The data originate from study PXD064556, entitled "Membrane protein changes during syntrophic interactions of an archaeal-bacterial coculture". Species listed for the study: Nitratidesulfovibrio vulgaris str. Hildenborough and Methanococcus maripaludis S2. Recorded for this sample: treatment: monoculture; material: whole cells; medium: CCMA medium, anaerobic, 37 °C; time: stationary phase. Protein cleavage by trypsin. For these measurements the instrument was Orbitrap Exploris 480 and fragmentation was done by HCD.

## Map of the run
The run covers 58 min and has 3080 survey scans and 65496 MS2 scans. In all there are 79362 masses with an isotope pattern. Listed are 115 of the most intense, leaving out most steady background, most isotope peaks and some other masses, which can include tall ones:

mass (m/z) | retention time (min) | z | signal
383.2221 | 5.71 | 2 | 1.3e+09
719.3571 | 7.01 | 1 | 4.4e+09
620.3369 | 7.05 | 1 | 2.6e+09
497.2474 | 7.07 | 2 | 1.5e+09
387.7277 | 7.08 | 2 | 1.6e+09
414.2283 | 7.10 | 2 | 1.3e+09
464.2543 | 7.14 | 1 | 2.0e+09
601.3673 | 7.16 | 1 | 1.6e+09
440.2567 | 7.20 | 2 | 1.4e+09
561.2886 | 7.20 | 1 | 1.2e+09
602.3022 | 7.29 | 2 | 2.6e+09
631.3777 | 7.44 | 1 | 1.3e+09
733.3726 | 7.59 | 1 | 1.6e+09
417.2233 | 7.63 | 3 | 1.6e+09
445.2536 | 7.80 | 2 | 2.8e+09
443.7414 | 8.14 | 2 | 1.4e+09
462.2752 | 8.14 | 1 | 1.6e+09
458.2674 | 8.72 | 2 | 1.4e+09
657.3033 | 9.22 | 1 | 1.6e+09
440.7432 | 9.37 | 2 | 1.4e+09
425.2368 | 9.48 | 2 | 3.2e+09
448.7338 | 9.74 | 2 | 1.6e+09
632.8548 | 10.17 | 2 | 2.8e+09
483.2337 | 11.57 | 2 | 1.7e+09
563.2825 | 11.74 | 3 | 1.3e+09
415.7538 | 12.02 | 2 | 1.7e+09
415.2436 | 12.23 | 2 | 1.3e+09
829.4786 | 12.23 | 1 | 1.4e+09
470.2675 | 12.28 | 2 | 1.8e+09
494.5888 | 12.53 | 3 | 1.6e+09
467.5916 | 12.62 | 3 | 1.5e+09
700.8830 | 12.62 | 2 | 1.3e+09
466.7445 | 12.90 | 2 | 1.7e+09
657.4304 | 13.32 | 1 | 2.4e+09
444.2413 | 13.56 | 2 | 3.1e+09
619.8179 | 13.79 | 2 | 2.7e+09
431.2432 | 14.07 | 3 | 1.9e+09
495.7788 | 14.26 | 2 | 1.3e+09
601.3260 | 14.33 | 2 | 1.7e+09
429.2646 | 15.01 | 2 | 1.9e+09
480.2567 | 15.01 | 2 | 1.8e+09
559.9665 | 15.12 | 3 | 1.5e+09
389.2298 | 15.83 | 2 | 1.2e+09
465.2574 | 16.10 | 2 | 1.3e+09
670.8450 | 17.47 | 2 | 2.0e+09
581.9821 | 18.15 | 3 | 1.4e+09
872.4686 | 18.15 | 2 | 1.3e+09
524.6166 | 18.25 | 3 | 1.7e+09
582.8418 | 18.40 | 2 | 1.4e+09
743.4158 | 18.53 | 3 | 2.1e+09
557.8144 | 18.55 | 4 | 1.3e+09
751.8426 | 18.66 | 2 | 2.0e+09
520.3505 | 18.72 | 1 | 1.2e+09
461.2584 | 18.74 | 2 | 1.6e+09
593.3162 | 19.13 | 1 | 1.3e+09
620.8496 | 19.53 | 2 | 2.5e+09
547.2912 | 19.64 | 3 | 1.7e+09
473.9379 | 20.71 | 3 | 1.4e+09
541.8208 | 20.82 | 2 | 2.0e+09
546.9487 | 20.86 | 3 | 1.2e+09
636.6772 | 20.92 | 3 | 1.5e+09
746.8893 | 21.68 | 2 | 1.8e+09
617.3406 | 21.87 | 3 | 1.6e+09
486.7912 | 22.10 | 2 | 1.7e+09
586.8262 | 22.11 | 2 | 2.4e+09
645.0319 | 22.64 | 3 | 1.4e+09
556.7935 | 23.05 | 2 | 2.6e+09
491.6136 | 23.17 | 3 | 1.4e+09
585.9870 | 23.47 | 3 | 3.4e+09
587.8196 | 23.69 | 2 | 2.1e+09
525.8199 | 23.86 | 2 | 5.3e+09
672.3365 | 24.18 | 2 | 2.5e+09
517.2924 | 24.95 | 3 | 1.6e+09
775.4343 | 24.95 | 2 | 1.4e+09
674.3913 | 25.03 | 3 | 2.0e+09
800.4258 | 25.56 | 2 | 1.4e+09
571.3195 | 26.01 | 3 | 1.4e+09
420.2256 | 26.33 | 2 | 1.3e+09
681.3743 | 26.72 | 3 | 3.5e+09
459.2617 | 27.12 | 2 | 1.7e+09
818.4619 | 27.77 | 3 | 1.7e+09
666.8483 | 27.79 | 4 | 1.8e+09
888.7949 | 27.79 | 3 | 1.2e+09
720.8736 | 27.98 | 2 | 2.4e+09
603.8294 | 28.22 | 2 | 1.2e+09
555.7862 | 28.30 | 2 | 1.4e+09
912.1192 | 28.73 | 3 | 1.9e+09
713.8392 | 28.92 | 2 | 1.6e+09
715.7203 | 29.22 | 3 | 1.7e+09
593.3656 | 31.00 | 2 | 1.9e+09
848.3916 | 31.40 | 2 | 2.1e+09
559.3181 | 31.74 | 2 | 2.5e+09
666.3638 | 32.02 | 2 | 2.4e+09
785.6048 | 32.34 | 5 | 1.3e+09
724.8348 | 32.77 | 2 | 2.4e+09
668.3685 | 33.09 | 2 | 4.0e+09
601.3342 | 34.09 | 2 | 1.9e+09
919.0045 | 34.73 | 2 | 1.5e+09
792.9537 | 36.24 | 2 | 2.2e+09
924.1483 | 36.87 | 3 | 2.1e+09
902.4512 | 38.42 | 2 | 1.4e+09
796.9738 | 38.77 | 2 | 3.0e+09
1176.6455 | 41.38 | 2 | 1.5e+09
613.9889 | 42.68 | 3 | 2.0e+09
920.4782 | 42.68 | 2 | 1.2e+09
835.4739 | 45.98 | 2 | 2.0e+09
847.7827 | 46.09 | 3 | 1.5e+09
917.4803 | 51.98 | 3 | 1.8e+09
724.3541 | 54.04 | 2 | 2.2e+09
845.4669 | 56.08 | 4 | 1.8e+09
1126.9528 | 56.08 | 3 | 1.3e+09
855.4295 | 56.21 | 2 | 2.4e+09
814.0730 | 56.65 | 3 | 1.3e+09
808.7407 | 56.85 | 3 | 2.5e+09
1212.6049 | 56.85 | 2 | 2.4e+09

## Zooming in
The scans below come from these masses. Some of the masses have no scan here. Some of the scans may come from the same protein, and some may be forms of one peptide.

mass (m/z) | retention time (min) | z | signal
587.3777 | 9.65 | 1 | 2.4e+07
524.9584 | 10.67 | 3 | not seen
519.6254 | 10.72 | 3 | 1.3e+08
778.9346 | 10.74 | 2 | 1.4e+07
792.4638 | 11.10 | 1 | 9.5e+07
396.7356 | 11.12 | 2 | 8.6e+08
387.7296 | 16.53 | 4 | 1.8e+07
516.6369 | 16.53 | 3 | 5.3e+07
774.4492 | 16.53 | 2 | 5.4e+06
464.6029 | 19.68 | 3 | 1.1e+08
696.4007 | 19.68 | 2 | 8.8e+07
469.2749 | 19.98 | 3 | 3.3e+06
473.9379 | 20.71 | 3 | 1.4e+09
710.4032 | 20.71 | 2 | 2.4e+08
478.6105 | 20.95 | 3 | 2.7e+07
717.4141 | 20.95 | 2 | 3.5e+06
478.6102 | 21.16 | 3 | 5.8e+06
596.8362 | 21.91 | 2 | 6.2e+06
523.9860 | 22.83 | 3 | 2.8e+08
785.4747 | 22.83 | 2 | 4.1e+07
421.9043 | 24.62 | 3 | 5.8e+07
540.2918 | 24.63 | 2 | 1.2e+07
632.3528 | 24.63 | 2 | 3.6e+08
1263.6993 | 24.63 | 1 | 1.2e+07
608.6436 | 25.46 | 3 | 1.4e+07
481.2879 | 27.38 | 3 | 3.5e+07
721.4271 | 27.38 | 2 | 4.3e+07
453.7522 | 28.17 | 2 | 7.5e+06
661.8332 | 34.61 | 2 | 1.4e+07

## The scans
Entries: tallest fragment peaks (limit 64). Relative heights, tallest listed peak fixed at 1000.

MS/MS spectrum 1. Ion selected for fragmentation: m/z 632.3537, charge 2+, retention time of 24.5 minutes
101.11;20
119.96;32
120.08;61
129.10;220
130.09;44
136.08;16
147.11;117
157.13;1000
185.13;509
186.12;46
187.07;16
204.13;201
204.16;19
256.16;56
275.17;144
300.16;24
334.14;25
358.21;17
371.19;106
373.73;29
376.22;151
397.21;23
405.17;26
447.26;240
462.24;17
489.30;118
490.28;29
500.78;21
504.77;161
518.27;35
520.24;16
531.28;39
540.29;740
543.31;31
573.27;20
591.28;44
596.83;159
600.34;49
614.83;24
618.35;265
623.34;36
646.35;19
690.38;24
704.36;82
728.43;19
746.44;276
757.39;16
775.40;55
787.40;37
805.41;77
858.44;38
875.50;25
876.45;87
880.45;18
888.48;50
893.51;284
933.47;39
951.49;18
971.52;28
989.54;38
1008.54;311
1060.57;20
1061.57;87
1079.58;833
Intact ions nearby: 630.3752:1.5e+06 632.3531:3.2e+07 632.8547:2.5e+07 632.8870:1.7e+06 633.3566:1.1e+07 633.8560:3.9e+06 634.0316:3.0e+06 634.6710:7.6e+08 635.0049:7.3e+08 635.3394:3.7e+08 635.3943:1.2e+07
First choice: AIADFKELTAGK
Reliability: firm
Competing matches: nothing close
From: 5,10-methylenetetrahydromethanopterin reductase (mer, Q6M159)
Fragment matches:
101.11  immonium K
120.08  immonium F
129.10  y1-H2O
130.09  y1-NH3
147.11  y1
157.13  a2
185.13  b2
186.12  y2-H2O
187.07  int AD
204.13  y2
256.16  b3
275.17  y3
300.16  int IAD
334.14  int ADF
358.21  y4-H2O
371.19  b4
373.73  y7++
376.22  y4
447.26  y8++
462.24  int ADFK
489.30  y5
504.77  y9++
518.27  b5
520.24  int DFKE
531.28  y10-H2O++
540.29  y10++
596.83  y11++
600.34  y6-H2O
618.35  y6
623.34  parent-H2O++
646.35  b6
728.43  y7-H2O
746.44  y7
757.39  b7-H2O
775.40  b7
875.50  y8-H2O
888.48  b8
893.51  y8
971.52  b9-H2O
989.54  b9
1008.54  y9
1060.57  b10
1061.57  y10-H2O
1079.58  y10

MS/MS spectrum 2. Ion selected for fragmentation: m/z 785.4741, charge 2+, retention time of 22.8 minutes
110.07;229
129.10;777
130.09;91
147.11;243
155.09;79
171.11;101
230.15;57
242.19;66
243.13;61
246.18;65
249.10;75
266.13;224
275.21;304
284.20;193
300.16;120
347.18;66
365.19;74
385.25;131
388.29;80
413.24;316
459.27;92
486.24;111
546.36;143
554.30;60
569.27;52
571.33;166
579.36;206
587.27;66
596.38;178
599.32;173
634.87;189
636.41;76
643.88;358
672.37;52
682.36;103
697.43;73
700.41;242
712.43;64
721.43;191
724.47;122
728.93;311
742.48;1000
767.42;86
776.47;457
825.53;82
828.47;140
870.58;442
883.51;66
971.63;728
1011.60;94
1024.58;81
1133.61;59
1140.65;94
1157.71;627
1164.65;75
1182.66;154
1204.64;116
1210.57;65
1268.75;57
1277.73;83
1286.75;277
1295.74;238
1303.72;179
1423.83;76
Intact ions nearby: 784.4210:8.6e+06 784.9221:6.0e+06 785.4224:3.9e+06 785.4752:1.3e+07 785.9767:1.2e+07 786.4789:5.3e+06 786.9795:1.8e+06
First choice: LGIEWTKPVGTIKK
Reliability: firm
Competing matches: nothing close
From: 5,10-methylenetetrahydromethanopterin reductase (mer, Q6M159)
Fragment matches:
129.10  y1-H2O
130.09  y1-NH3
147.11  y1
171.11  b2
230.15  int TK
242.19  int IK
243.13  int IE
275.21  y2
284.20  b3
300.16  int GIE
385.25  a4
388.29  y3
413.24  b4
486.24  int GIEW
546.36  y5
571.33  a5
579.36  y10++
596.38  int PVGTIK
599.32  b5
634.87  y11-H2O++
643.88  y11++
682.36  b6-H2O
712.43  b13++
724.47  y7-H2O
728.93  y13++
742.48  y7
776.47  parent-H2O++
828.47  b7
870.58  y8
971.63  y9
1024.58  b9
1157.71  y10
1164.65  b11-H2O
1182.66  b11
1268.75  y11-H2O
1277.73  b12-H2O
1286.75  y11
1295.74  b12
1423.83  b13

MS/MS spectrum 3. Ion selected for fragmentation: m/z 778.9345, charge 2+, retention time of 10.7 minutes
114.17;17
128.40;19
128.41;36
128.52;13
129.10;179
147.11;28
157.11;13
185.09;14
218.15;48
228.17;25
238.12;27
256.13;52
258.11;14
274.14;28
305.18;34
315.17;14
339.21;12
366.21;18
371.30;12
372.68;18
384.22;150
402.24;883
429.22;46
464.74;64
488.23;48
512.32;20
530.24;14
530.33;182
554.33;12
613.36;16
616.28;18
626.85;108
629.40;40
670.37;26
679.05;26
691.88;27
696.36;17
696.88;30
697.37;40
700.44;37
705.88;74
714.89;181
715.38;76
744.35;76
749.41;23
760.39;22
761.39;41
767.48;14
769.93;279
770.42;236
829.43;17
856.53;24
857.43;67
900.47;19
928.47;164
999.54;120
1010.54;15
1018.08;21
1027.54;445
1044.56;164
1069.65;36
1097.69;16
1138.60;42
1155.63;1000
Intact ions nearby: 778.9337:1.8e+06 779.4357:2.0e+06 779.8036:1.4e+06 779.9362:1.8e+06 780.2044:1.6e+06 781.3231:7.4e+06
First choice: RMAEGAQLAVKPSAK
Reliability: firm
Competing matches: nothing close
From: 5,10-methylenetetrahydromethanopterin reductase (mer, Q6M159)
Fragment matches:
129.10  y1-H2O
147.11  y1
185.09  int PS
218.15  y2
228.17  int VK
238.12  int PSA-H2O
256.13  int PSA
258.11  int AEG
305.18  y3
372.68  b7++
384.22  y4-H2O
402.24  y4
429.22  b8++
464.74  b9++
488.23  b4
512.32  y5-H2O
530.33  y5
626.85  b12++
629.40  y6
670.37  b13++
691.88  y14-H2O++
696.88  b14-H2O++
697.37  b14-NH3++
700.44  y7
705.88  b14++
744.35  b7
769.93  parent-H2O++
770.42  parent-NH3++
857.43  b8
900.47  a9
928.47  b9
999.54  a10
1027.54  b10
1069.65  y11
1138.60  b11-NH3
1155.63  b11

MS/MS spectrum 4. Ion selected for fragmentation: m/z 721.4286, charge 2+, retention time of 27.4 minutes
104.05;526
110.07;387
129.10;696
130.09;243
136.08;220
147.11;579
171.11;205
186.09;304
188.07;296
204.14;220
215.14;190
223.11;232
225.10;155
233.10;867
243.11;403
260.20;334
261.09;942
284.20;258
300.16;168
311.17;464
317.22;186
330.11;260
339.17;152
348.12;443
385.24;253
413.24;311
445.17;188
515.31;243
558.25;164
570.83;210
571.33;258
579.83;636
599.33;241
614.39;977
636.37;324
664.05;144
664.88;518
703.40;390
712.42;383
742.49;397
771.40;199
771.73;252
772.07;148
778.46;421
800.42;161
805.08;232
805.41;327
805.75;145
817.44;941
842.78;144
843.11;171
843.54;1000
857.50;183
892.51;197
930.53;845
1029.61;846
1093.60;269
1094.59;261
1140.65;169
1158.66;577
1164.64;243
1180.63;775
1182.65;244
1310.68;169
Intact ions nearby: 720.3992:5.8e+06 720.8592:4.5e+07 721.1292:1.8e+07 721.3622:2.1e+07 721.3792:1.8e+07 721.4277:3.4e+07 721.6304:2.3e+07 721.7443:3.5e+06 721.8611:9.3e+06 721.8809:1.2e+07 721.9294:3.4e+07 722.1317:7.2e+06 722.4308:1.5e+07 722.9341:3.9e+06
Against scan 2, this peptide measures about 128.09 Da lighter. Recurring here: that scan's b2, b3, b4, b5, b11 and y1. Shifted by that mass: scan 2's y3 to 260.20 (y2 here), y7 to 614.39 (y6 here), y8 to 742.49 (y7 here), y9 to 843.54 (y8 here), y10 to 1029.61 (y9 here).
First choice: LGIEWTKPVGTIK
Reliability: firm
Competing matches: nothing close
From: 5,10-methylenetetrahydromethanopterin reductase (mer, Q6M159)
Fragment matches:
129.10  y1-H2O
130.09  y1-NH3
147.11  y1
171.11  b2
260.20  y2
284.20  b3
385.24  a4
413.24  b4
515.31  y9++
570.83  y10-H2O++
571.33  a5
579.83  y10++
599.33  b5
614.39  y6
636.37  y11++
664.88  y12++
712.42  parent-H2O++
742.49  y7
843.54  y8
1029.61  y9
1140.65  y10-H2O
1158.66  y10
1164.64  b11-H2O
1182.65  b11

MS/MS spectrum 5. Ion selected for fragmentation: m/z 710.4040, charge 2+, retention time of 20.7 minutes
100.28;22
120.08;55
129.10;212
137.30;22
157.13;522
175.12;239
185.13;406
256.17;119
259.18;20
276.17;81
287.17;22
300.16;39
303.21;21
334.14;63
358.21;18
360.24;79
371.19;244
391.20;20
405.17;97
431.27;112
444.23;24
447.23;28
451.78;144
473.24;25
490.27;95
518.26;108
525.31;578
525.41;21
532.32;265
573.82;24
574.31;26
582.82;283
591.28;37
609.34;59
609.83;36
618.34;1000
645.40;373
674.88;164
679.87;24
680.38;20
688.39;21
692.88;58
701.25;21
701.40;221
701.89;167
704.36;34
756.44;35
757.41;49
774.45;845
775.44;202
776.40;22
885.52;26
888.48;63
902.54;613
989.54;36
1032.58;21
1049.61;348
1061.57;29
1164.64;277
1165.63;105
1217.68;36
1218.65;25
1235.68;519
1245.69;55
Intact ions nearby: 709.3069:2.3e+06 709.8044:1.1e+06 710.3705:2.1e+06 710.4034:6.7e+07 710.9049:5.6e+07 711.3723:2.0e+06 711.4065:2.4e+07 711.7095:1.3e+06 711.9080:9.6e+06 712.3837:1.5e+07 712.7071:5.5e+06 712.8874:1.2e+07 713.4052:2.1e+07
Compared with scan 1, the neutral mass is about 156.10 Da heavier. Shared peaks include scan 1's b2, b3, b4, b5, b8 and b9. Shifted by that mass: that scan's y1 to 303.21 (y2 here), y2 to 360.24 (y3 here), y3 to 431.27 (y4 here), y4 to 532.32 (y5 here), y5 to 645.40 (y6 here).
First choice: AIADFKELTAGKR
Reliability: firm
Competing matches: nothing close
From: 5,10-methylenetetrahydromethanopterin reductase (mer, Q6M159)
Fragment matches:
120.08  immonium F
157.13  a2
175.12  y1
185.13  b2
256.17  b3
276.17  int FK
300.16  int IAD
303.21  y2
334.14  int ADF
360.24  y3
371.19  b4
391.20  int DFK
431.27  y4
447.23  int IADF
451.78  y8++
490.27  a5
518.26  b5
525.31  y9++
532.32  y5
573.82  y10-H2O++
574.31  y10-NH3++
582.82  y10++
609.34  y11-H2O++
618.34  y11++
645.40  y6
674.88  y12++
701.40  parent-H2O++
701.89  parent-NH3++
756.44  y7-H2O
774.45  y7
885.52  y8-NH3
888.48  b8
902.54  y8
989.54  b9
1049.61  y9
1164.64  y10
1217.68  y11-H2O
1218.65  y11-NH3
1235.68  y11
1245.69  b12

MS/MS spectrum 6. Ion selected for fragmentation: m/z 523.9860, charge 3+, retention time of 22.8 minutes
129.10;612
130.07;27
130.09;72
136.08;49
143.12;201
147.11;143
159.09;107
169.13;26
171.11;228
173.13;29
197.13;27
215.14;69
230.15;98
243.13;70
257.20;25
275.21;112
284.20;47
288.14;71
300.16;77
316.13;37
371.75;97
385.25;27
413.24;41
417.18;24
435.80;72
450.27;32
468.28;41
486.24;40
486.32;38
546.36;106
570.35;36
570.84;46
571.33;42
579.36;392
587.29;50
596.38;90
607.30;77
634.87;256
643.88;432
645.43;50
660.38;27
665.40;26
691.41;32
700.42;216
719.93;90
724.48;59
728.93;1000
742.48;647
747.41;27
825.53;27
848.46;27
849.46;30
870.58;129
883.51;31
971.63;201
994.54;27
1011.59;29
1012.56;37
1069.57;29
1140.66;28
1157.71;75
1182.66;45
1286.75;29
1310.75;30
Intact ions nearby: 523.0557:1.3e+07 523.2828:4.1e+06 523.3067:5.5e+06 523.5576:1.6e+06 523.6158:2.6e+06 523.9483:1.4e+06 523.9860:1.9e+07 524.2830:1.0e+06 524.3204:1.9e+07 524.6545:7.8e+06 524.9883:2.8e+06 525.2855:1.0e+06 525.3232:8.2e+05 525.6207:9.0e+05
Same neutral mass as scan 2, in a different charge state and at about the same time. Recurring here: scan 2's y7, y8, y9, y10, y10++, y11, y11++ and y13++.
First choice: LGIEWTKPVGTIKK
Reliability: firm
Competing matches: nothing close
From: 5,10-methylenetetrahydromethanopterin reductase (mer, Q6M159)
Fragment matches:
129.10  y1-H2O
130.09  y1-NH3
143.12  a2
147.11  y1
159.09  immonium W
169.13  int PV-CO
171.11  b2
197.13  int PV
215.14  int TI
230.15  int TK
243.13  int IE
257.20  y2-H2O
275.21  y2
284.20  b3
288.14  int WT
300.16  int GIE
316.13  int EW
371.75  y7++
385.25  a4
413.24  b4
417.18  int EWT
435.80  y8++
468.28  int PVGTI
486.24  int GIEW
486.32  y9++
546.36  y5
570.35  y10-H2O++
570.84  y10-NH3++
579.36  y10++
596.38  int PVGTIK
634.87  y11-H2O++
643.88  y11++
645.43  y6
691.41  y12-H2O++
700.42  y12++
719.93  y13-H2O++
724.48  y7-H2O
728.93  y13++
742.48  y7
870.58  y8
971.63  y9
1157.71  y10
1182.66  b11
1286.75  y11

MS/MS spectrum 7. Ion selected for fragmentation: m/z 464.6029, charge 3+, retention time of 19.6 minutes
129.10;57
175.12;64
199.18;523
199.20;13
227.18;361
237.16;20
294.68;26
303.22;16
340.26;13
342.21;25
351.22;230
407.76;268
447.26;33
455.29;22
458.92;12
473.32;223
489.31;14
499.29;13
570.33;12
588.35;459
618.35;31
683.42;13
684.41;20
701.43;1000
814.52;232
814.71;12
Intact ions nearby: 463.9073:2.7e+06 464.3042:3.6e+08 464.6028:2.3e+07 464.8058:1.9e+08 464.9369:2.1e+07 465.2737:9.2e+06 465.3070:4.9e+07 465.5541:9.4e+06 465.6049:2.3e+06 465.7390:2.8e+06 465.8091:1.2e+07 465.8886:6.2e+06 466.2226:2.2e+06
Relative to scan 1, this peptide measures about 128.09 Da heavier. Shared peaks include that scan's y5, y6 and y8++. Moved by the same mass: scan 1's b4 to 499.29 (b5 here).
First choice: KAIADFKELTAGK
Reliability: good
Competing matches: nothing close
From: 5,10-methylenetetrahydromethanopterin reductase (mer, Q6M159)
Fragment matches:
129.10  y1-H2O
447.26  y8++
458.92  parent-NH3+++
489.31  y5
499.29  b5
618.35  y6
Probable co-eluting peptide: ILIDGLKR, 2+, precursor 464.30. Ions: y1 175.12, b2 227.18, y2 303.22, b3 340.26, y4 473.32, y5 588.35, y6 701.43, y7 814.52

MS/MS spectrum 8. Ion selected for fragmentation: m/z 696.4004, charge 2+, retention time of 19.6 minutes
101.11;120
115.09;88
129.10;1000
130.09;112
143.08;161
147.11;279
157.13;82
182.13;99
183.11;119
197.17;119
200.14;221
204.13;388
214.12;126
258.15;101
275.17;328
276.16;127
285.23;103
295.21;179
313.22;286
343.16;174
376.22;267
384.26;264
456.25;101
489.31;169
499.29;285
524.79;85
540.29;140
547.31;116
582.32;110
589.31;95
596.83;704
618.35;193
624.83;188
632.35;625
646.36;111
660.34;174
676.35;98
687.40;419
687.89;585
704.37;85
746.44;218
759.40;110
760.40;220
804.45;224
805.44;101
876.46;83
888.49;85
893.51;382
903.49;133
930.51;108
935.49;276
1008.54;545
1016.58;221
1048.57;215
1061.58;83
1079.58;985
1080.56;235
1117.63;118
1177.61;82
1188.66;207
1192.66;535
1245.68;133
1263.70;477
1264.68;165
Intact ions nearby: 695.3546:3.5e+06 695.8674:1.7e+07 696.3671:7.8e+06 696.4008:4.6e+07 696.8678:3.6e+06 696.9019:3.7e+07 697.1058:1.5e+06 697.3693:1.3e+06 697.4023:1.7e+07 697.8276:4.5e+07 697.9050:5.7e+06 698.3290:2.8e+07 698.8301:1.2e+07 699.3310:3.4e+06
Same neutral mass as scan 7, in a different charge state and at about the same time. The peaks in common include that scan's b5, y5 and y6.
First choice: KAIADFKELTAGK
Reliability: firm
Competing matches: nothing close
From: 5,10-methylenetetrahydromethanopterin reductase (mer, Q6M159)
Fragment matches:
101.11  a1
129.10  y1-H2O
130.09  y1-NH3
147.11  y1
182.13  b2-H2O
183.11  b2-NH3
200.14  b2
204.13  y2
258.15  y3-NH3
275.17  y3
285.23  a3
295.21  b3-H2O
313.22  b3
376.22  y4
384.26  b4
489.31  y5
499.29  b5
540.29  y10++
596.83  y11++
618.35  y6
632.35  y12++
646.36  b6
687.40  parent-H2O++
687.89  parent-NH3++
746.44  y7
893.51  y8
903.49  b8
1008.54  y9
1016.58  b9
1061.58  y10-H2O
1079.58  y10
1117.63  b10
1188.66  b11
1192.66  y11
1245.68  b12
1263.70  y12
Probable co-eluting peptide: AAAELMKETGIEK, 2+, precursor 695.87. Ions: b2 143.08, b3 214.12, y2 276.16, b4 343.16, b5 456.25, y5 547.31, y6 676.35, y7 804.45, y8 935.49, y9 1048.57, y10 1177.61

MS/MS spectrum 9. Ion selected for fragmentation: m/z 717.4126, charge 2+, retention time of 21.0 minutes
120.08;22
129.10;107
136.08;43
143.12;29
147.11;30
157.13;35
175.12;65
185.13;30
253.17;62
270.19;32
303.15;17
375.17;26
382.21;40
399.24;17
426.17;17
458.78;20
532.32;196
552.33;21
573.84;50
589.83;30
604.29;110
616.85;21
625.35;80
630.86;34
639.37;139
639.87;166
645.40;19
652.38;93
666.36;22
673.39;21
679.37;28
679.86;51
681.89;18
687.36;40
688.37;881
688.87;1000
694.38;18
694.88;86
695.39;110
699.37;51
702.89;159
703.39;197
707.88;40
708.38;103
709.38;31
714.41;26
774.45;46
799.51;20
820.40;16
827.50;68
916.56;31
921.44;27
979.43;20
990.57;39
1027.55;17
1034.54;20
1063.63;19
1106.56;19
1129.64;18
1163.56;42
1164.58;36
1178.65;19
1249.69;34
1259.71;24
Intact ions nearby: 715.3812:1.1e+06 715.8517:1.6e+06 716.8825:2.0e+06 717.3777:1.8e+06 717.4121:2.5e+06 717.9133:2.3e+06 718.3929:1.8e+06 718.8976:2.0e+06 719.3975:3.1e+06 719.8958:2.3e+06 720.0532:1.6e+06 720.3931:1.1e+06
First choice: AIADFK(+14.02)ELTAGKR
Reliability: tentative
Competing matches: nothing close
From: 5,10-methylenetetrahydromethanopterin reductase (mer, Q6M159), if the peptide is right
Fragment matches:
120.08  immonium F
157.13  a2
175.12  y1
185.13  b2
458.78  y8++
532.32  y5
589.83  y10++
625.35  y11++
645.40  y6
681.89  y12++
774.45  y7
916.56  y8
1063.63  y9
1178.65  y10
1249.69  y11
1259.71  b12

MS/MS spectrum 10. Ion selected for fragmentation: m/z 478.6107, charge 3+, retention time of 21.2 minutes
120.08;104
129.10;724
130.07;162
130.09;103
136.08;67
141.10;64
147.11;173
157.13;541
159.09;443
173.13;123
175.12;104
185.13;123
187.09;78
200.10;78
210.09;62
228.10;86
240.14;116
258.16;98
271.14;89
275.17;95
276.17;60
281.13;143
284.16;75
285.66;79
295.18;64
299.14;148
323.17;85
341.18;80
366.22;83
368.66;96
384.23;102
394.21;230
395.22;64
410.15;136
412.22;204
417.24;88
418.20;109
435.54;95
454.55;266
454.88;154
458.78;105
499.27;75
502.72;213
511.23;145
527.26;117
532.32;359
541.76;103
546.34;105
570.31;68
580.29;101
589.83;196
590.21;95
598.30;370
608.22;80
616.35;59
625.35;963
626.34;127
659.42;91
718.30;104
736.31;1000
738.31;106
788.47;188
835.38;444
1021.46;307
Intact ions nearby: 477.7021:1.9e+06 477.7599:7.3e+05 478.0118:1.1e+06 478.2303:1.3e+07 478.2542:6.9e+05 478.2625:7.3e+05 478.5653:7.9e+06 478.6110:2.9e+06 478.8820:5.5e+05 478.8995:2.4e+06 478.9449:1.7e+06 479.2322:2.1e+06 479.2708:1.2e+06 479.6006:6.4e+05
Against scan 5, the neutral mass is about 14.02 Da heavier. The peaks in common include that scan's b2 and y1. Shifted by that mass, divided by the ion's charge: that scan's y5 to 546.34, y6 to 659.42, y7 to 788.47, y8++ to 458.78, y9++ to 532.32.
First choice: AIADFKELTAGK(+14.02)R
Reliability: good
Competing matches: nothing close
From: 5,10-methylenetetrahydromethanopterin reductase (mer, Q6M159)
Fragment matches:
120.08  immonium F
157.13  a2
175.12  y1
185.13  b2
417.24  y11+++
458.78  y8++
532.32  y9++
546.34  y5
589.83  y10++
616.35  y11-H2O++
625.35  y11++
659.42  y6
788.47  y7

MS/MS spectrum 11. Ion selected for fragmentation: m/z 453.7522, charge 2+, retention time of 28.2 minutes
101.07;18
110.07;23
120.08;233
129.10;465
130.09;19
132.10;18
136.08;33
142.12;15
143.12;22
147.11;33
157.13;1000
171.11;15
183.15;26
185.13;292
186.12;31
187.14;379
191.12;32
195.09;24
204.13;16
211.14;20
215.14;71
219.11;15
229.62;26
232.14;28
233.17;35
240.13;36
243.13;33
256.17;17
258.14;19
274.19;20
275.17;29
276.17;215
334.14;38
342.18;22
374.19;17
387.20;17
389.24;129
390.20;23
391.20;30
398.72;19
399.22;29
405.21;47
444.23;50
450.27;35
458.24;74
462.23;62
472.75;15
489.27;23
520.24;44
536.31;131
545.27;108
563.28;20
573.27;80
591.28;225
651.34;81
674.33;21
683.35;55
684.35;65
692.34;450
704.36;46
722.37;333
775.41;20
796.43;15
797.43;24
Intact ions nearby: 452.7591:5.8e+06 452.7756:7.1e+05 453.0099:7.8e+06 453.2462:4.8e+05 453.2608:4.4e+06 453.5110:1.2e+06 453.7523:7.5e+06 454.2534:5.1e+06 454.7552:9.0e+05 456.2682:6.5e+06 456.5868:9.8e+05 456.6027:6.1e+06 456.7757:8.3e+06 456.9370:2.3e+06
Compared with scan 1, this peptide measures about 357.20 Da lighter. Recurring here: that scan's b2, b3 and b7. Moved by the same mass: scan 1's y5 to 132.10 (y1 here), y7 to 389.24 (y3 here), y8 to 536.31 (y4 here), y9 to 651.34 (y5 here), y10 to 722.37 (y6 here).
First choice: AIADFKEL
Reliability: firm
Competing matches: nothing close
From: 5,10-methylenetetrahydromethanopterin reductase (mer, Q6M159)
Fragment matches:
120.08  immonium F
132.10  y1
157.13  a2
185.13  b2
240.13  int KE-H2O
243.13  y2-H2O
256.17  b3
258.14  int KE
276.17  int FK
334.14  int ADF
387.20  int FKE-H2O
389.24  y3
391.20  int DFK
405.21  int FKE
462.23  int ADFK
520.24  int DFKE
536.31  y4
651.34  y5
704.36  y6-H2O
722.37  y6
775.41  b7

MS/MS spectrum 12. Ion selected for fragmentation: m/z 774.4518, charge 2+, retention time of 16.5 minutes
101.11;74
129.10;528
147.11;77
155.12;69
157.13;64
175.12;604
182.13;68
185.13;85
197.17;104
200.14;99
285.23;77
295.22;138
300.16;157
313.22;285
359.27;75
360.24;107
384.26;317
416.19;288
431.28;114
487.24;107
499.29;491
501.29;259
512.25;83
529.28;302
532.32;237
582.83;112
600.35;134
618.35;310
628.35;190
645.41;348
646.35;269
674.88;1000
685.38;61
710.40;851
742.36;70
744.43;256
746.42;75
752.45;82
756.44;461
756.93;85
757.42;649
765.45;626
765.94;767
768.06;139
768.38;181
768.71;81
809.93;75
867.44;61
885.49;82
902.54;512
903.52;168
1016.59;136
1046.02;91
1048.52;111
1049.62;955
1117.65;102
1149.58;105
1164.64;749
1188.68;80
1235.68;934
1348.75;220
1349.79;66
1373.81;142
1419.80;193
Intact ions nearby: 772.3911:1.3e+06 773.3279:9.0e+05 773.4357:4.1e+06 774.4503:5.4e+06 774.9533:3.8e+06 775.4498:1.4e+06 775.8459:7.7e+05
Against scan 5, this peptide measures about 128.10 Da heavier. The peaks in common include that scan's y6, y8, y9, y10, y10++, y11, y11++ and y12++. Shifted by that mass: that scan's b2 to 313.22 (b3 here), b3 to 384.26 (b4 here), b4 to 499.29 (b5 here), b5 to 646.35 (b6 here), b8 to 1016.59 (b9 here).
First choice: KAIADFKELTAGKR
Reliability: firm
Competing matches: nothing close
From: 5,10-methylenetetrahydromethanopterin reductase (mer, Q6M159)
Fragment matches:
101.11  a1
157.13  int AI-CO
175.12  y1
182.13  b2-H2O
185.13  int AI
200.14  b2
285.23  a3
295.22  b3-H2O
300.16  int IAD
313.22  b3
360.24  y3
384.26  b4
431.28  y4
499.29  b5
532.32  y5
582.83  y10++
618.35  y11++
628.35  b6-H2O
645.41  y6
646.35  b6
674.88  y12++
710.40  y13++
756.44  b7-H2O
757.42  b7-NH3
765.45  parent-H2O++
765.94  parent-NH3++
885.49  b8-H2O
902.54  y8
1016.59  b9
1049.62  y9
1117.65  b10
1164.64  y10
1188.68  b11
1235.68  y11
1348.75  y12
1419.80  y13

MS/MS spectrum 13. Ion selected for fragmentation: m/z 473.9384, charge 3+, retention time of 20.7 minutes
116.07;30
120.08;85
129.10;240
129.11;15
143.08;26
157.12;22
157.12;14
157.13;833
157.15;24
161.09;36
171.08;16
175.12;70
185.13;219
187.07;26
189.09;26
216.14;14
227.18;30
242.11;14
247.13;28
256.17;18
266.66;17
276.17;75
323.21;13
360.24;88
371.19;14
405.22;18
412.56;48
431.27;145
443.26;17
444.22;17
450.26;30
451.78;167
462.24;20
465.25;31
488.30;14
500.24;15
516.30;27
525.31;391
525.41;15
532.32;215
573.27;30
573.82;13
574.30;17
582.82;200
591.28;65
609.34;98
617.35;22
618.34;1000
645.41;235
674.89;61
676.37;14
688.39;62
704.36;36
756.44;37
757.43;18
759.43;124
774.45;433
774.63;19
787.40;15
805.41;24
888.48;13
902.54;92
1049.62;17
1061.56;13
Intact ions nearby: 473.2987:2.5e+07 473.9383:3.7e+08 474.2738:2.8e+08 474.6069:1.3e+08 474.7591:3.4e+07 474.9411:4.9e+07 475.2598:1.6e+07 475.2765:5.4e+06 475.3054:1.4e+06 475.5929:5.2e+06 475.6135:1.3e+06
Same neutral mass as scan 5, at another charge and at about the same time. Recurring here: that scan's y7, y8, y8++, y9, y9++, y10++, y11++ and y12++.
First choice: AIADFKELTAGKR
Reliability: firm
Competing matches: nothing close
From: 5,10-methylenetetrahydromethanopterin reductase (mer, Q6M159)
Fragment matches:
120.08  immonium F
129.11  immonium R
157.13  a2
175.12  y1
185.13  b2
187.07  int AD
216.14  y4++
256.17  b3
266.66  y5++
276.17  int FK
323.21  y6++
360.24  y3
405.22  int FKE
412.56  y11+++
431.27  y4
443.26  y8-NH3++
450.26  y12+++
451.78  y8++
516.30  y9-H2O++
525.31  y9++
532.32  y5
573.82  y10-H2O++
574.30  y10-NH3++
582.82  y10++
609.34  y11-H2O++
618.34  y11++
645.41  y6
674.89  y12++
756.44  y7-H2O
757.43  y7-NH3
774.45  y7
888.48  b8
902.54  y8
1049.62  y9

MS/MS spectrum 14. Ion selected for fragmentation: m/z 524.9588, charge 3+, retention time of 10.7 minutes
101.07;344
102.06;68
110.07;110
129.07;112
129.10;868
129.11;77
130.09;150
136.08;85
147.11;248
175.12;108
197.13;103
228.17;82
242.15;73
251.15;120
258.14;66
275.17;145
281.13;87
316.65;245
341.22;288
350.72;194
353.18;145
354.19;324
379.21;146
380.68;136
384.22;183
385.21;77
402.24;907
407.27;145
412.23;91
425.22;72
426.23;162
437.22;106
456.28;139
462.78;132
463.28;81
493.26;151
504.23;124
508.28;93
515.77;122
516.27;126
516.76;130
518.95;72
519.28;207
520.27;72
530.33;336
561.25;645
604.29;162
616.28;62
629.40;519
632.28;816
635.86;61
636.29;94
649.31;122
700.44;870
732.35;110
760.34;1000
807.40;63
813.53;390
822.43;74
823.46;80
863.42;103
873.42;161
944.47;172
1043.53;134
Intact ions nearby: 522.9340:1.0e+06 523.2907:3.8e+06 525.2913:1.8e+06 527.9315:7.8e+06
Against scan 3, the neutral mass is about 16.00 Da heavier. Shared peaks include scan 3's y1, y4, y5, y6 and y7. Shifted by that mass, divided by the ion's charge: scan 3's b4 to 504.23, b7 to 760.34, b7++ to 380.68, b8 to 873.42, b8++ to 437.22.
First choice: RM(+15.99)AEGAQLAVKPSAK
Reliability: firm
Competing matches: nothing close
From: 5,10-methylenetetrahydromethanopterin reductase (mer, Q6M159)
Fragment matches:
101.07  immonium Q
102.06  immonium E
129.07  int GA
129.10  y1-H2O
129.11  a1
130.09  y1-NH3
147.11  y1
228.17  int VK
242.15  int QL
281.13  b5++
316.65  b6++
350.72  y7++
380.68  b7++
384.22  y4-H2O
385.21  y4-NH3
402.24  y4
407.27  y8++
437.22  b8++
462.78  y9-NH3++
504.23  b4
518.95  parent-H2O+++
519.28  parent-NH3+++
530.33  y5
561.25  b5
604.29  a6
629.40  y6
632.28  b6
700.44  y7
732.35  a7
760.34  b7
813.53  y8
873.42  b8
944.47  b9
1043.53  b10

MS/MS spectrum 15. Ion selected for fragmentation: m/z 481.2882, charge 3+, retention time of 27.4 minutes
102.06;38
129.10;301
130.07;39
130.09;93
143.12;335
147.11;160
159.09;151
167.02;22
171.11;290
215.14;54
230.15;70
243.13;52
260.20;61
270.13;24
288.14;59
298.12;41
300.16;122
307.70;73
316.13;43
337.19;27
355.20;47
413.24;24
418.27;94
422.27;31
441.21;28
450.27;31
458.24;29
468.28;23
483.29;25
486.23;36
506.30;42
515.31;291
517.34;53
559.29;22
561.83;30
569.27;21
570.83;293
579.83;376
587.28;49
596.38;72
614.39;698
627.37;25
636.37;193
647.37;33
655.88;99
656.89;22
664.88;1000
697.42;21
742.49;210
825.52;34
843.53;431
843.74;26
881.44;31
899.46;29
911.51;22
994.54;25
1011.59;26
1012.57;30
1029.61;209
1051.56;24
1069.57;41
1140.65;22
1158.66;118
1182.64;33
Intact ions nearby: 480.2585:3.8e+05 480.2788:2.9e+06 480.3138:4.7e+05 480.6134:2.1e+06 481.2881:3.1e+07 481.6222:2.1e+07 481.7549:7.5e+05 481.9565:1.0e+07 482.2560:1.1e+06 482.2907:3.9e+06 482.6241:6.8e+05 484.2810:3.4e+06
Same neutral mass as scan 4, in a different charge state and at about the same time. Recurring here: that scan's y7, y8, y9, y9++, y10, y10++, y11++ and y12++.
First choice: LGIEWTKPVGTIK
Reliability: firm
Competing matches: nothing close
From: 5,10-methylenetetrahydromethanopterin reductase (mer, Q6M159)
Fragment matches:
102.06  immonium E
129.10  y1-H2O
130.09  y1-NH3
143.12  a2
147.11  y1
159.09  immonium W
171.11  b2
215.14  int TI
230.15  int TK
243.13  int IE
260.20  y2
270.13  int WT-H2O
288.14  int WT
298.12  int EW-H2O
300.16  int GIE
307.70  y6++
316.13  int EW
355.20  int PVGT
413.24  b4
418.27  y4
422.27  y8++
468.28  int PVGTI
486.23  int GIEW
506.30  y9-H2O++
515.31  y9++
517.34  y5
570.83  y10-H2O++
579.83  y10++
596.38  y6-H2O
614.39  y6
627.37  y11-H2O++
636.37  y11++
655.88  y12-H2O++
664.88  y12++
742.49  y7
825.52  y8-H2O
843.53  y8
1011.59  y9-H2O
1029.61  y9
1140.65  y10-H2O
1158.66  y10

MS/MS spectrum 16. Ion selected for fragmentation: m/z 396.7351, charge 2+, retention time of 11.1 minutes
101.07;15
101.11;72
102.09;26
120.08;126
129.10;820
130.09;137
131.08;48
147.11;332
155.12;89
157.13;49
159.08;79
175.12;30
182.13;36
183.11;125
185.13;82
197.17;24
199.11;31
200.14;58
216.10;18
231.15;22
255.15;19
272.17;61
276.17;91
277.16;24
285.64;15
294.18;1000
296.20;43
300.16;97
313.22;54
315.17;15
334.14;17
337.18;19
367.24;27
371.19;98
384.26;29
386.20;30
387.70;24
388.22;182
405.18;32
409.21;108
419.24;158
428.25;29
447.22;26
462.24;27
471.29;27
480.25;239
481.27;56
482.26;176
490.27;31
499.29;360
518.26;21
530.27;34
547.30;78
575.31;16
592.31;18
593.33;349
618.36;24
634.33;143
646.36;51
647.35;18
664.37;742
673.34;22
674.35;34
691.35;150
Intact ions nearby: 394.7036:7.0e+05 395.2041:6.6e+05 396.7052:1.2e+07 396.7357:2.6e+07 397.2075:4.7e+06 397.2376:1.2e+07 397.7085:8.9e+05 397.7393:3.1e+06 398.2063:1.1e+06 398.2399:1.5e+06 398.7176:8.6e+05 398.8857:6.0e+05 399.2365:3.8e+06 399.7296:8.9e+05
Compared with scan 8, the neutral mass is about 599.33 Da lighter. Shared peaks include that scan's b2, b3, b4, b5, b6 and y1. Moved by the same mass: scan 8's y8 to 294.18 (y2 here), y9 to 409.21 (y3 here), y10 to 480.25 (y4 here), y11 to 593.33 (y5 here), y12 to 664.37 (y6 here).
First choice: KAIADFK
Reliability: firm
Competing matches: nothing close
From: 5,10-methylenetetrahydromethanopterin reductase (mer, Q6M159)
Fragment matches:
101.11  a1
120.08  immonium F
129.10  y1-H2O
130.09  y1-NH3
147.11  y1
157.13  int AI-CO
182.13  b2-H2O
183.11  b2-NH3
185.13  int AI
200.14  b2
276.17  y2-H2O
277.16  y2-NH3
294.18  y2
296.20  b3-NH3
300.16  int IAD
313.22  b3
315.17  b6-NH3++
334.14  int ADF
367.24  b4-NH3
371.19  int AIAD
384.26  b4
388.22  parent-NH3++
409.21  y3
447.22  int IADF
462.24  y4-H2O
471.29  a5
480.25  y4
482.26  b5-NH3
499.29  b5
575.31  y5-H2O
593.33  y5
618.36  a6
646.36  b6
664.37  y6
Probable co-eluting peptide: TGSQFPR, 2+, precursor 396.71. Ions: b2 159.08, y1 175.12, y2 272.17, y3 419.24, y4 547.30, y5 634.33, y6 691.35

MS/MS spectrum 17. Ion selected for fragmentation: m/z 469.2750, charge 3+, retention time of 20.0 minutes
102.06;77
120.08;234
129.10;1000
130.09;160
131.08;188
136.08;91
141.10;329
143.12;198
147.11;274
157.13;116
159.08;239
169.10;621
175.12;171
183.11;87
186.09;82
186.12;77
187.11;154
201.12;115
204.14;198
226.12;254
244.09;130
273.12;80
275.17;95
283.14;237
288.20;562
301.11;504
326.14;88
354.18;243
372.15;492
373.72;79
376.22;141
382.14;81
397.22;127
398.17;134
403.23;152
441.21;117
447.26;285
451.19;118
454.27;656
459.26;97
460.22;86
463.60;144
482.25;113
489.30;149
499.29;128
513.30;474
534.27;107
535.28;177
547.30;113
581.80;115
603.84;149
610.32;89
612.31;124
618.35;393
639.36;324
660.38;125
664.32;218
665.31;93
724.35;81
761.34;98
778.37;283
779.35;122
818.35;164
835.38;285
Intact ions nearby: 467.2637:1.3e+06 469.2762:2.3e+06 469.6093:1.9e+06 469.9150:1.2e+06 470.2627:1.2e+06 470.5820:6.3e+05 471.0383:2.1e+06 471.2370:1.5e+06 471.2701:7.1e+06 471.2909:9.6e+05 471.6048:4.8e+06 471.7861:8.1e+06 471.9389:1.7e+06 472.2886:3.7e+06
First choice: no confident match

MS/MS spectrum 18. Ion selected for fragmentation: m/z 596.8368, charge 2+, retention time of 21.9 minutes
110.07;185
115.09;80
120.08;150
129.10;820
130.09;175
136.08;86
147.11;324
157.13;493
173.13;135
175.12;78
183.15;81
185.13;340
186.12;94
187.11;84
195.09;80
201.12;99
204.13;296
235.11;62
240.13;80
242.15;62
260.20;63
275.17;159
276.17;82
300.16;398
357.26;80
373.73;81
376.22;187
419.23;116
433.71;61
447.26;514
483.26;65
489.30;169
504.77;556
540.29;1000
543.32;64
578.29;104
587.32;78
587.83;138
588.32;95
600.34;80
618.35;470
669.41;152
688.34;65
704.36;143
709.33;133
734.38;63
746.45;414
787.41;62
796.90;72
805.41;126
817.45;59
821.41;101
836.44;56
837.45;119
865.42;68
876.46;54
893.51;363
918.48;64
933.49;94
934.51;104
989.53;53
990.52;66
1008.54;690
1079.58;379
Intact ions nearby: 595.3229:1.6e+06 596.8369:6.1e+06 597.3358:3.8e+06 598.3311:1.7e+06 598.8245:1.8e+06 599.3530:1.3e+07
Compared with scan 1, this peptide measures about 71.03 Da lighter. Shared peaks include that scan's y7, y7++, y8, y8++, y9, y9++, y10 and y10++. Moved by the same mass: scan 1's b3 to 185.13 (b2 here), b4 to 300.16 (b3 here), b7 to 704.36 (b6 here), b8 to 817.45 (b7 here), b10 to 989.53 (b9 here).
First choice: IADFKELTAGK
Reliability: firm
Competing matches: nothing close
From: 5,10-methylenetetrahydromethanopterin reductase (mer, Q6M159)
Fragment matches:
120.08  immonium F
129.10  y1-H2O
130.09  y1-NH3
147.11  y1
157.13  a2
185.13  b2
186.12  y2-H2O
187.11  y2-NH3
204.13  y2
275.17  y3
276.17  int FK
300.16  b3
373.73  y7++
376.22  y4
447.26  y8++
489.30  y5
504.77  y9++
540.29  y10++
587.83  parent-H2O++
588.32  parent-NH3++
600.34  y6-H2O
618.35  y6
704.36  b6
746.45  y7
817.45  b7
893.51  y8
989.53  b9
990.52  y9-H2O
1008.54  y9
1079.58  y10

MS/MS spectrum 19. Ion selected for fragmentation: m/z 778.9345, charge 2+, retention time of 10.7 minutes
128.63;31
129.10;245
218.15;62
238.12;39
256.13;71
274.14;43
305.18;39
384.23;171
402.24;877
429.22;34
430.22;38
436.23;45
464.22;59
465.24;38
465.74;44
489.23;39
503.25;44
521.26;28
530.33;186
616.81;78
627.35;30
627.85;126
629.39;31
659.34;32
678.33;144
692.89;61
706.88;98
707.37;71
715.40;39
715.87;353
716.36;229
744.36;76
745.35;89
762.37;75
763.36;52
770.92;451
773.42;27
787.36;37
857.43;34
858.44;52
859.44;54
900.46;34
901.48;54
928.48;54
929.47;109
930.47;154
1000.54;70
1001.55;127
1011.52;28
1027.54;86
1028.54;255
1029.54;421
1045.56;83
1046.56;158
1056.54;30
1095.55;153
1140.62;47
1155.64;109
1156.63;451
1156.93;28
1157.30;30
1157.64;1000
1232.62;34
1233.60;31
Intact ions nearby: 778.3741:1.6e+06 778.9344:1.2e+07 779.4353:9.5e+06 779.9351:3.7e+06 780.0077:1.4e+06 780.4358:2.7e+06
Same precursor as scan 3 and at about the same time. Shared peaks include scan 3's b9, b10, b11, y2, y3, y4, y5 and y6.
First choice: RMAEGAQLAVKPSAK
Reliability: good
Competing matches: nothing close
From: 5,10-methylenetetrahydromethanopterin reductase (mer, Q6M159)
Fragment matches:
129.10  y1-H2O
218.15  y2
238.12  int PSA-H2O
256.13  int PSA
305.18  y3
384.23  y4-H2O
402.24  y4
429.22  b8++
530.33  y5
629.39  y6
857.43  b8
928.48  b9
1027.54  b10
1155.64  b11

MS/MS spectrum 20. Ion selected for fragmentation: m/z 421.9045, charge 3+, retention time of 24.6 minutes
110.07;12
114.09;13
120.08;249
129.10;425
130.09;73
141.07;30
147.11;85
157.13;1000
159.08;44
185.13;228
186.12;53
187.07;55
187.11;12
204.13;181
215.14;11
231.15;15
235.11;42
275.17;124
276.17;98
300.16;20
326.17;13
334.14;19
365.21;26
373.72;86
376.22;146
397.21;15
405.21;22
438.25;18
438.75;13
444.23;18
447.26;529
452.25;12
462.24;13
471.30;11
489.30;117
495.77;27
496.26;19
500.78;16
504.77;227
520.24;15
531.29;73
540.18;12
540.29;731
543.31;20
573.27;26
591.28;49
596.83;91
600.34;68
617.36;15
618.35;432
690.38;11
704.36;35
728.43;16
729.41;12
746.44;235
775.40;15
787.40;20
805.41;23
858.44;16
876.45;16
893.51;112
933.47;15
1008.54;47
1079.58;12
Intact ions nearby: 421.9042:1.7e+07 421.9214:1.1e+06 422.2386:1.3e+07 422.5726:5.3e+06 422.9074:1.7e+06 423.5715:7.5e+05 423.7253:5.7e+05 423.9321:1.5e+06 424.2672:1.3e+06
The same neutral mass as scan 1, in a different charge state and at about the same time. Shared peaks include scan 1's y7++, y8, y8++, y9, y9++, y10, y10++ and y11++.
First choice: AIADFKELTAGK
Reliability: firm
Competing matches: nothing close
From: 5,10-methylenetetrahydromethanopterin reductase (mer, Q6M159)
Fragment matches:
120.08  immonium F
129.10  y1-H2O
130.09  y1-NH3
147.11  y1
157.13  a2
159.08  int AD-CO
185.13  b2
186.12  y2-H2O
187.07  int AD
187.11  y2-NH3
204.13  y2
215.14  int LT
275.17  y3
276.17  int FK
300.16  int IAD
334.14  int ADF
365.21  y7-NH3++
373.72  y7++
376.22  y4
405.21  int FKE
438.25  y8-H2O++
438.75  y8-NH3++
447.26  y8++
462.24  int ADFK
471.30  y5-H2O
489.30  y5
495.77  y9-H2O++
496.26  y9-NH3++
504.77  y9++
520.24  int DFKE
531.29  y10-H2O++
540.29  y10++
596.83  y11++
600.34  y6-H2O
618.35  y6
728.43  y7-H2O
729.41  y7-NH3
746.44  y7
775.40  b7
893.51  y8
1008.54  y9
1079.58  y10

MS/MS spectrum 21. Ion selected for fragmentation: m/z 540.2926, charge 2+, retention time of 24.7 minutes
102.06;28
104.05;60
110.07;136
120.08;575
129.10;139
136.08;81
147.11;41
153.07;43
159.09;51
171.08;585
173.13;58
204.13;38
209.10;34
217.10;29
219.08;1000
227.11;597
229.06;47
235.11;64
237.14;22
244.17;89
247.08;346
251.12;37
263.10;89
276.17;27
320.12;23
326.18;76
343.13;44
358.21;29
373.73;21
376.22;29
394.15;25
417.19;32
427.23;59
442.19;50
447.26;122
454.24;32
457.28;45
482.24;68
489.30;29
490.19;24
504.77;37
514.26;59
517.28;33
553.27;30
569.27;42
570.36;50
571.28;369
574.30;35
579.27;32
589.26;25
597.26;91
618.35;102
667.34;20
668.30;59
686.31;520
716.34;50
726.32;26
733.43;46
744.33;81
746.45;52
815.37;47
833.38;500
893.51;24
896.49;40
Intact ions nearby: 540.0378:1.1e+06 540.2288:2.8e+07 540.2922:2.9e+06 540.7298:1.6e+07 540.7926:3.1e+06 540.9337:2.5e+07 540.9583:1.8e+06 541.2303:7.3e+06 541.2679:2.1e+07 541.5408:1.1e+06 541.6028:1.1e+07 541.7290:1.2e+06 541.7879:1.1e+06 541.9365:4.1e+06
Relative to scan 18, the neutral mass is about 113.09 Da lighter. The peaks in common include that scan's y4, y5, y6, y7, y7++, y8, y8++ and y9++.
First choice: ADFKELTAGK
Reliability: good
Competing matches: nothing close
From: 5,10-methylenetetrahydromethanopterin reductase (mer, Q6M159)
Fragment matches:
102.06  immonium E
120.08  immonium F
129.10  y1-H2O
147.11  y1
204.13  y2
358.21  y4-H2O
373.73  y7++
376.22  y4
447.26  y8++
489.30  y5
504.77  y9++
618.35  y6
746.45  y7
893.51  y8

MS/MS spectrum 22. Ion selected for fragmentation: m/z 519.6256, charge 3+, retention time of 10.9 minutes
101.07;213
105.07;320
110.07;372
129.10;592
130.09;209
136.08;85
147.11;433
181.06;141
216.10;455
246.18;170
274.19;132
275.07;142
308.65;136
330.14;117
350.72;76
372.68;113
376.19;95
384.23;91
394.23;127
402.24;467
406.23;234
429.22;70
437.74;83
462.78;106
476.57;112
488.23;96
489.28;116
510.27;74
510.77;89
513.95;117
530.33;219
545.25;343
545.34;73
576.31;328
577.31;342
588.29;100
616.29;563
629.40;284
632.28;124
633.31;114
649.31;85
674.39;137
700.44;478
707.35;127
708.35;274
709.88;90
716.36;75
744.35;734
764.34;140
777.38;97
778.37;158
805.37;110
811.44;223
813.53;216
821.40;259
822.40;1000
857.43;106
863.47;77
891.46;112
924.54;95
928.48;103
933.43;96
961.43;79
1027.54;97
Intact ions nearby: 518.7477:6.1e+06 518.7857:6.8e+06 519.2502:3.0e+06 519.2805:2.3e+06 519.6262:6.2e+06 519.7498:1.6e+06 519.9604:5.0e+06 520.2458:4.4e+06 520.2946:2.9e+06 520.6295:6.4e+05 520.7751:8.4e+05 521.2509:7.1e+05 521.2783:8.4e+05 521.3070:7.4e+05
The same neutral mass as scan 3, in a different charge state and at about the same time. Shared peaks include that scan's b8++, b9, b10, y1, y4, y5, y6 and y7.
First choice: RMAEGAQLAVKPSAK
Reliability: firm
Competing matches: nothing close
From: 5,10-methylenetetrahydromethanopterin reductase (mer, Q6M159)
Fragment matches:
101.07  immonium Q
129.10  y1-H2O
130.09  y1-NH3
147.11  y1
308.65  b6++
350.72  y7++
372.68  b7++
384.23  y4-H2O
402.24  y4
429.22  b8++
462.78  y9-NH3++
488.23  b4
513.95  parent-NH3+++
530.33  y5
545.25  b5
588.29  a6
616.29  b6
629.40  y6
700.44  y7
716.36  a7
744.35  b7
813.53  y8
857.43  b8
928.48  b9
1027.54  b10
Probable co-eluting peptide: SQNMSLNSR, 2+, precursor 518.75. Ions: b2 216.10, b3 330.14, y3 376.19, y5 576.31, y6 707.35, y7 821.40

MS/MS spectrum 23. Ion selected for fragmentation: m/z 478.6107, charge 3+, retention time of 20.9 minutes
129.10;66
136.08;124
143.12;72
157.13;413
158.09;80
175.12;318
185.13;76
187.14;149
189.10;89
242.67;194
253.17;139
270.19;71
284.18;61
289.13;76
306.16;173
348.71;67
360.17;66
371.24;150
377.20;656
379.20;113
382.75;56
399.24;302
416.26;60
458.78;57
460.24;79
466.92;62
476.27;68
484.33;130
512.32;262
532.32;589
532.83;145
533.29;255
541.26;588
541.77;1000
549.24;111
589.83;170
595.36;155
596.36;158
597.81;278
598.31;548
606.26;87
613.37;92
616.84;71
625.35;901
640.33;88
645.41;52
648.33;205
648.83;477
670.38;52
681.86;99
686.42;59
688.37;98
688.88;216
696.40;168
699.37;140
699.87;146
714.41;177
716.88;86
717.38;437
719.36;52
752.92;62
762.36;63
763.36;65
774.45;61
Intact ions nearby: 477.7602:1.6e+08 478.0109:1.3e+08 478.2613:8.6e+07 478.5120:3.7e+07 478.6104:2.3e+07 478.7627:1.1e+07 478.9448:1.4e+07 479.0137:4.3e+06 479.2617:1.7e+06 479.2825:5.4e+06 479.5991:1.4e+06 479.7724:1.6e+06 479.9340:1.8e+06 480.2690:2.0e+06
Same precursor as scan 10 and at about the same time. A modification may sit on another residue here, which would move the fragments between the two sites. Recurring here: that scan's b2, y1, y8++, y10++ and y11++.
First choice: AIADFK(+14.02)ELTAGKR
Reliability: good
Competing matches: nothing close
From: 5,10-methylenetetrahydromethanopterin reductase (mer, Q6M159)
Fragment matches:
157.13  a2
158.09  y1-NH3
175.12  y1
185.13  b2
458.78  y8++
532.32  y5
589.83  y10++
616.84  y11-NH3++
625.35  y11++
645.41  y6
774.45  y7

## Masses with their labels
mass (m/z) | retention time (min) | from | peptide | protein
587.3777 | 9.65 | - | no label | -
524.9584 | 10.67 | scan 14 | RM(+15.99)AEGAQLAVKPSAK | mer
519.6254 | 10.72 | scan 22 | RMAEGAQLAVKPSAK | mer
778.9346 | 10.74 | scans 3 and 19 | RMAEGAQLAVKPSAK | mer
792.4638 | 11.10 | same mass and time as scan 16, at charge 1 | KAIADFK | mer
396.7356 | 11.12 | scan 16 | KAIADFK | mer
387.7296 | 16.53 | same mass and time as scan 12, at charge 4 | KAIADFKELTAGKR | mer
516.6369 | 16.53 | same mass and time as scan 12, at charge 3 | KAIADFKELTAGKR | mer
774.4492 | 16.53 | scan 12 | KAIADFKELTAGKR | mer
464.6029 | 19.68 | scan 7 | KAIADFKELTAGK | mer
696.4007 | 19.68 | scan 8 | KAIADFKELTAGK | mer
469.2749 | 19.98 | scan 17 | no label | -
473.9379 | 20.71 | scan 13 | AIADFKELTAGKR | mer
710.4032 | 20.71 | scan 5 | AIADFKELTAGKR | mer
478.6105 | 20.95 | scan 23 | AIADFK(+14.02)ELTAGKR | mer
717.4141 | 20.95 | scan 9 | AIADFK(+14.02)ELTAGKR (only a guess) | mer, if the peptide is right
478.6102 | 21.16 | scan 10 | AIADFKELTAGK(+14.02)R | mer
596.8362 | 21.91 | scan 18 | IADFKELTAGK | mer
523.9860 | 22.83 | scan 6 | LGIEWTKPVGTIKK | mer
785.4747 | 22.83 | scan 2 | LGIEWTKPVGTIKK | mer
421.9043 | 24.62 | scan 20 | AIADFKELTAGK | mer
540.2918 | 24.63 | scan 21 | ADFKELTAGK | mer
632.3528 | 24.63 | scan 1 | AIADFKELTAGK | mer
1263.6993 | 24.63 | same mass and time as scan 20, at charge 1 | AIADFKELTAGK | mer
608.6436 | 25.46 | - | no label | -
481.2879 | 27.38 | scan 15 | LGIEWTKPVGTIK | mer
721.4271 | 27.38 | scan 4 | LGIEWTKPVGTIK | mer
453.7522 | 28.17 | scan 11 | AIADFKEL | mer
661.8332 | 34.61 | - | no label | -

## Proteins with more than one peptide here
- Scans 1, 2, 3, 4, 5, 6, 7, 8, 10, 11, 12, 13, 14, 15, 16, 18, 19, 20, 21, 22 and 23: 11 peptides of 5,10-methylenetetrahydromethanopterin reductase (mer, Q6M159). These scans cover residues 103-143 of its 320 residues. Scan 9 may belong here too.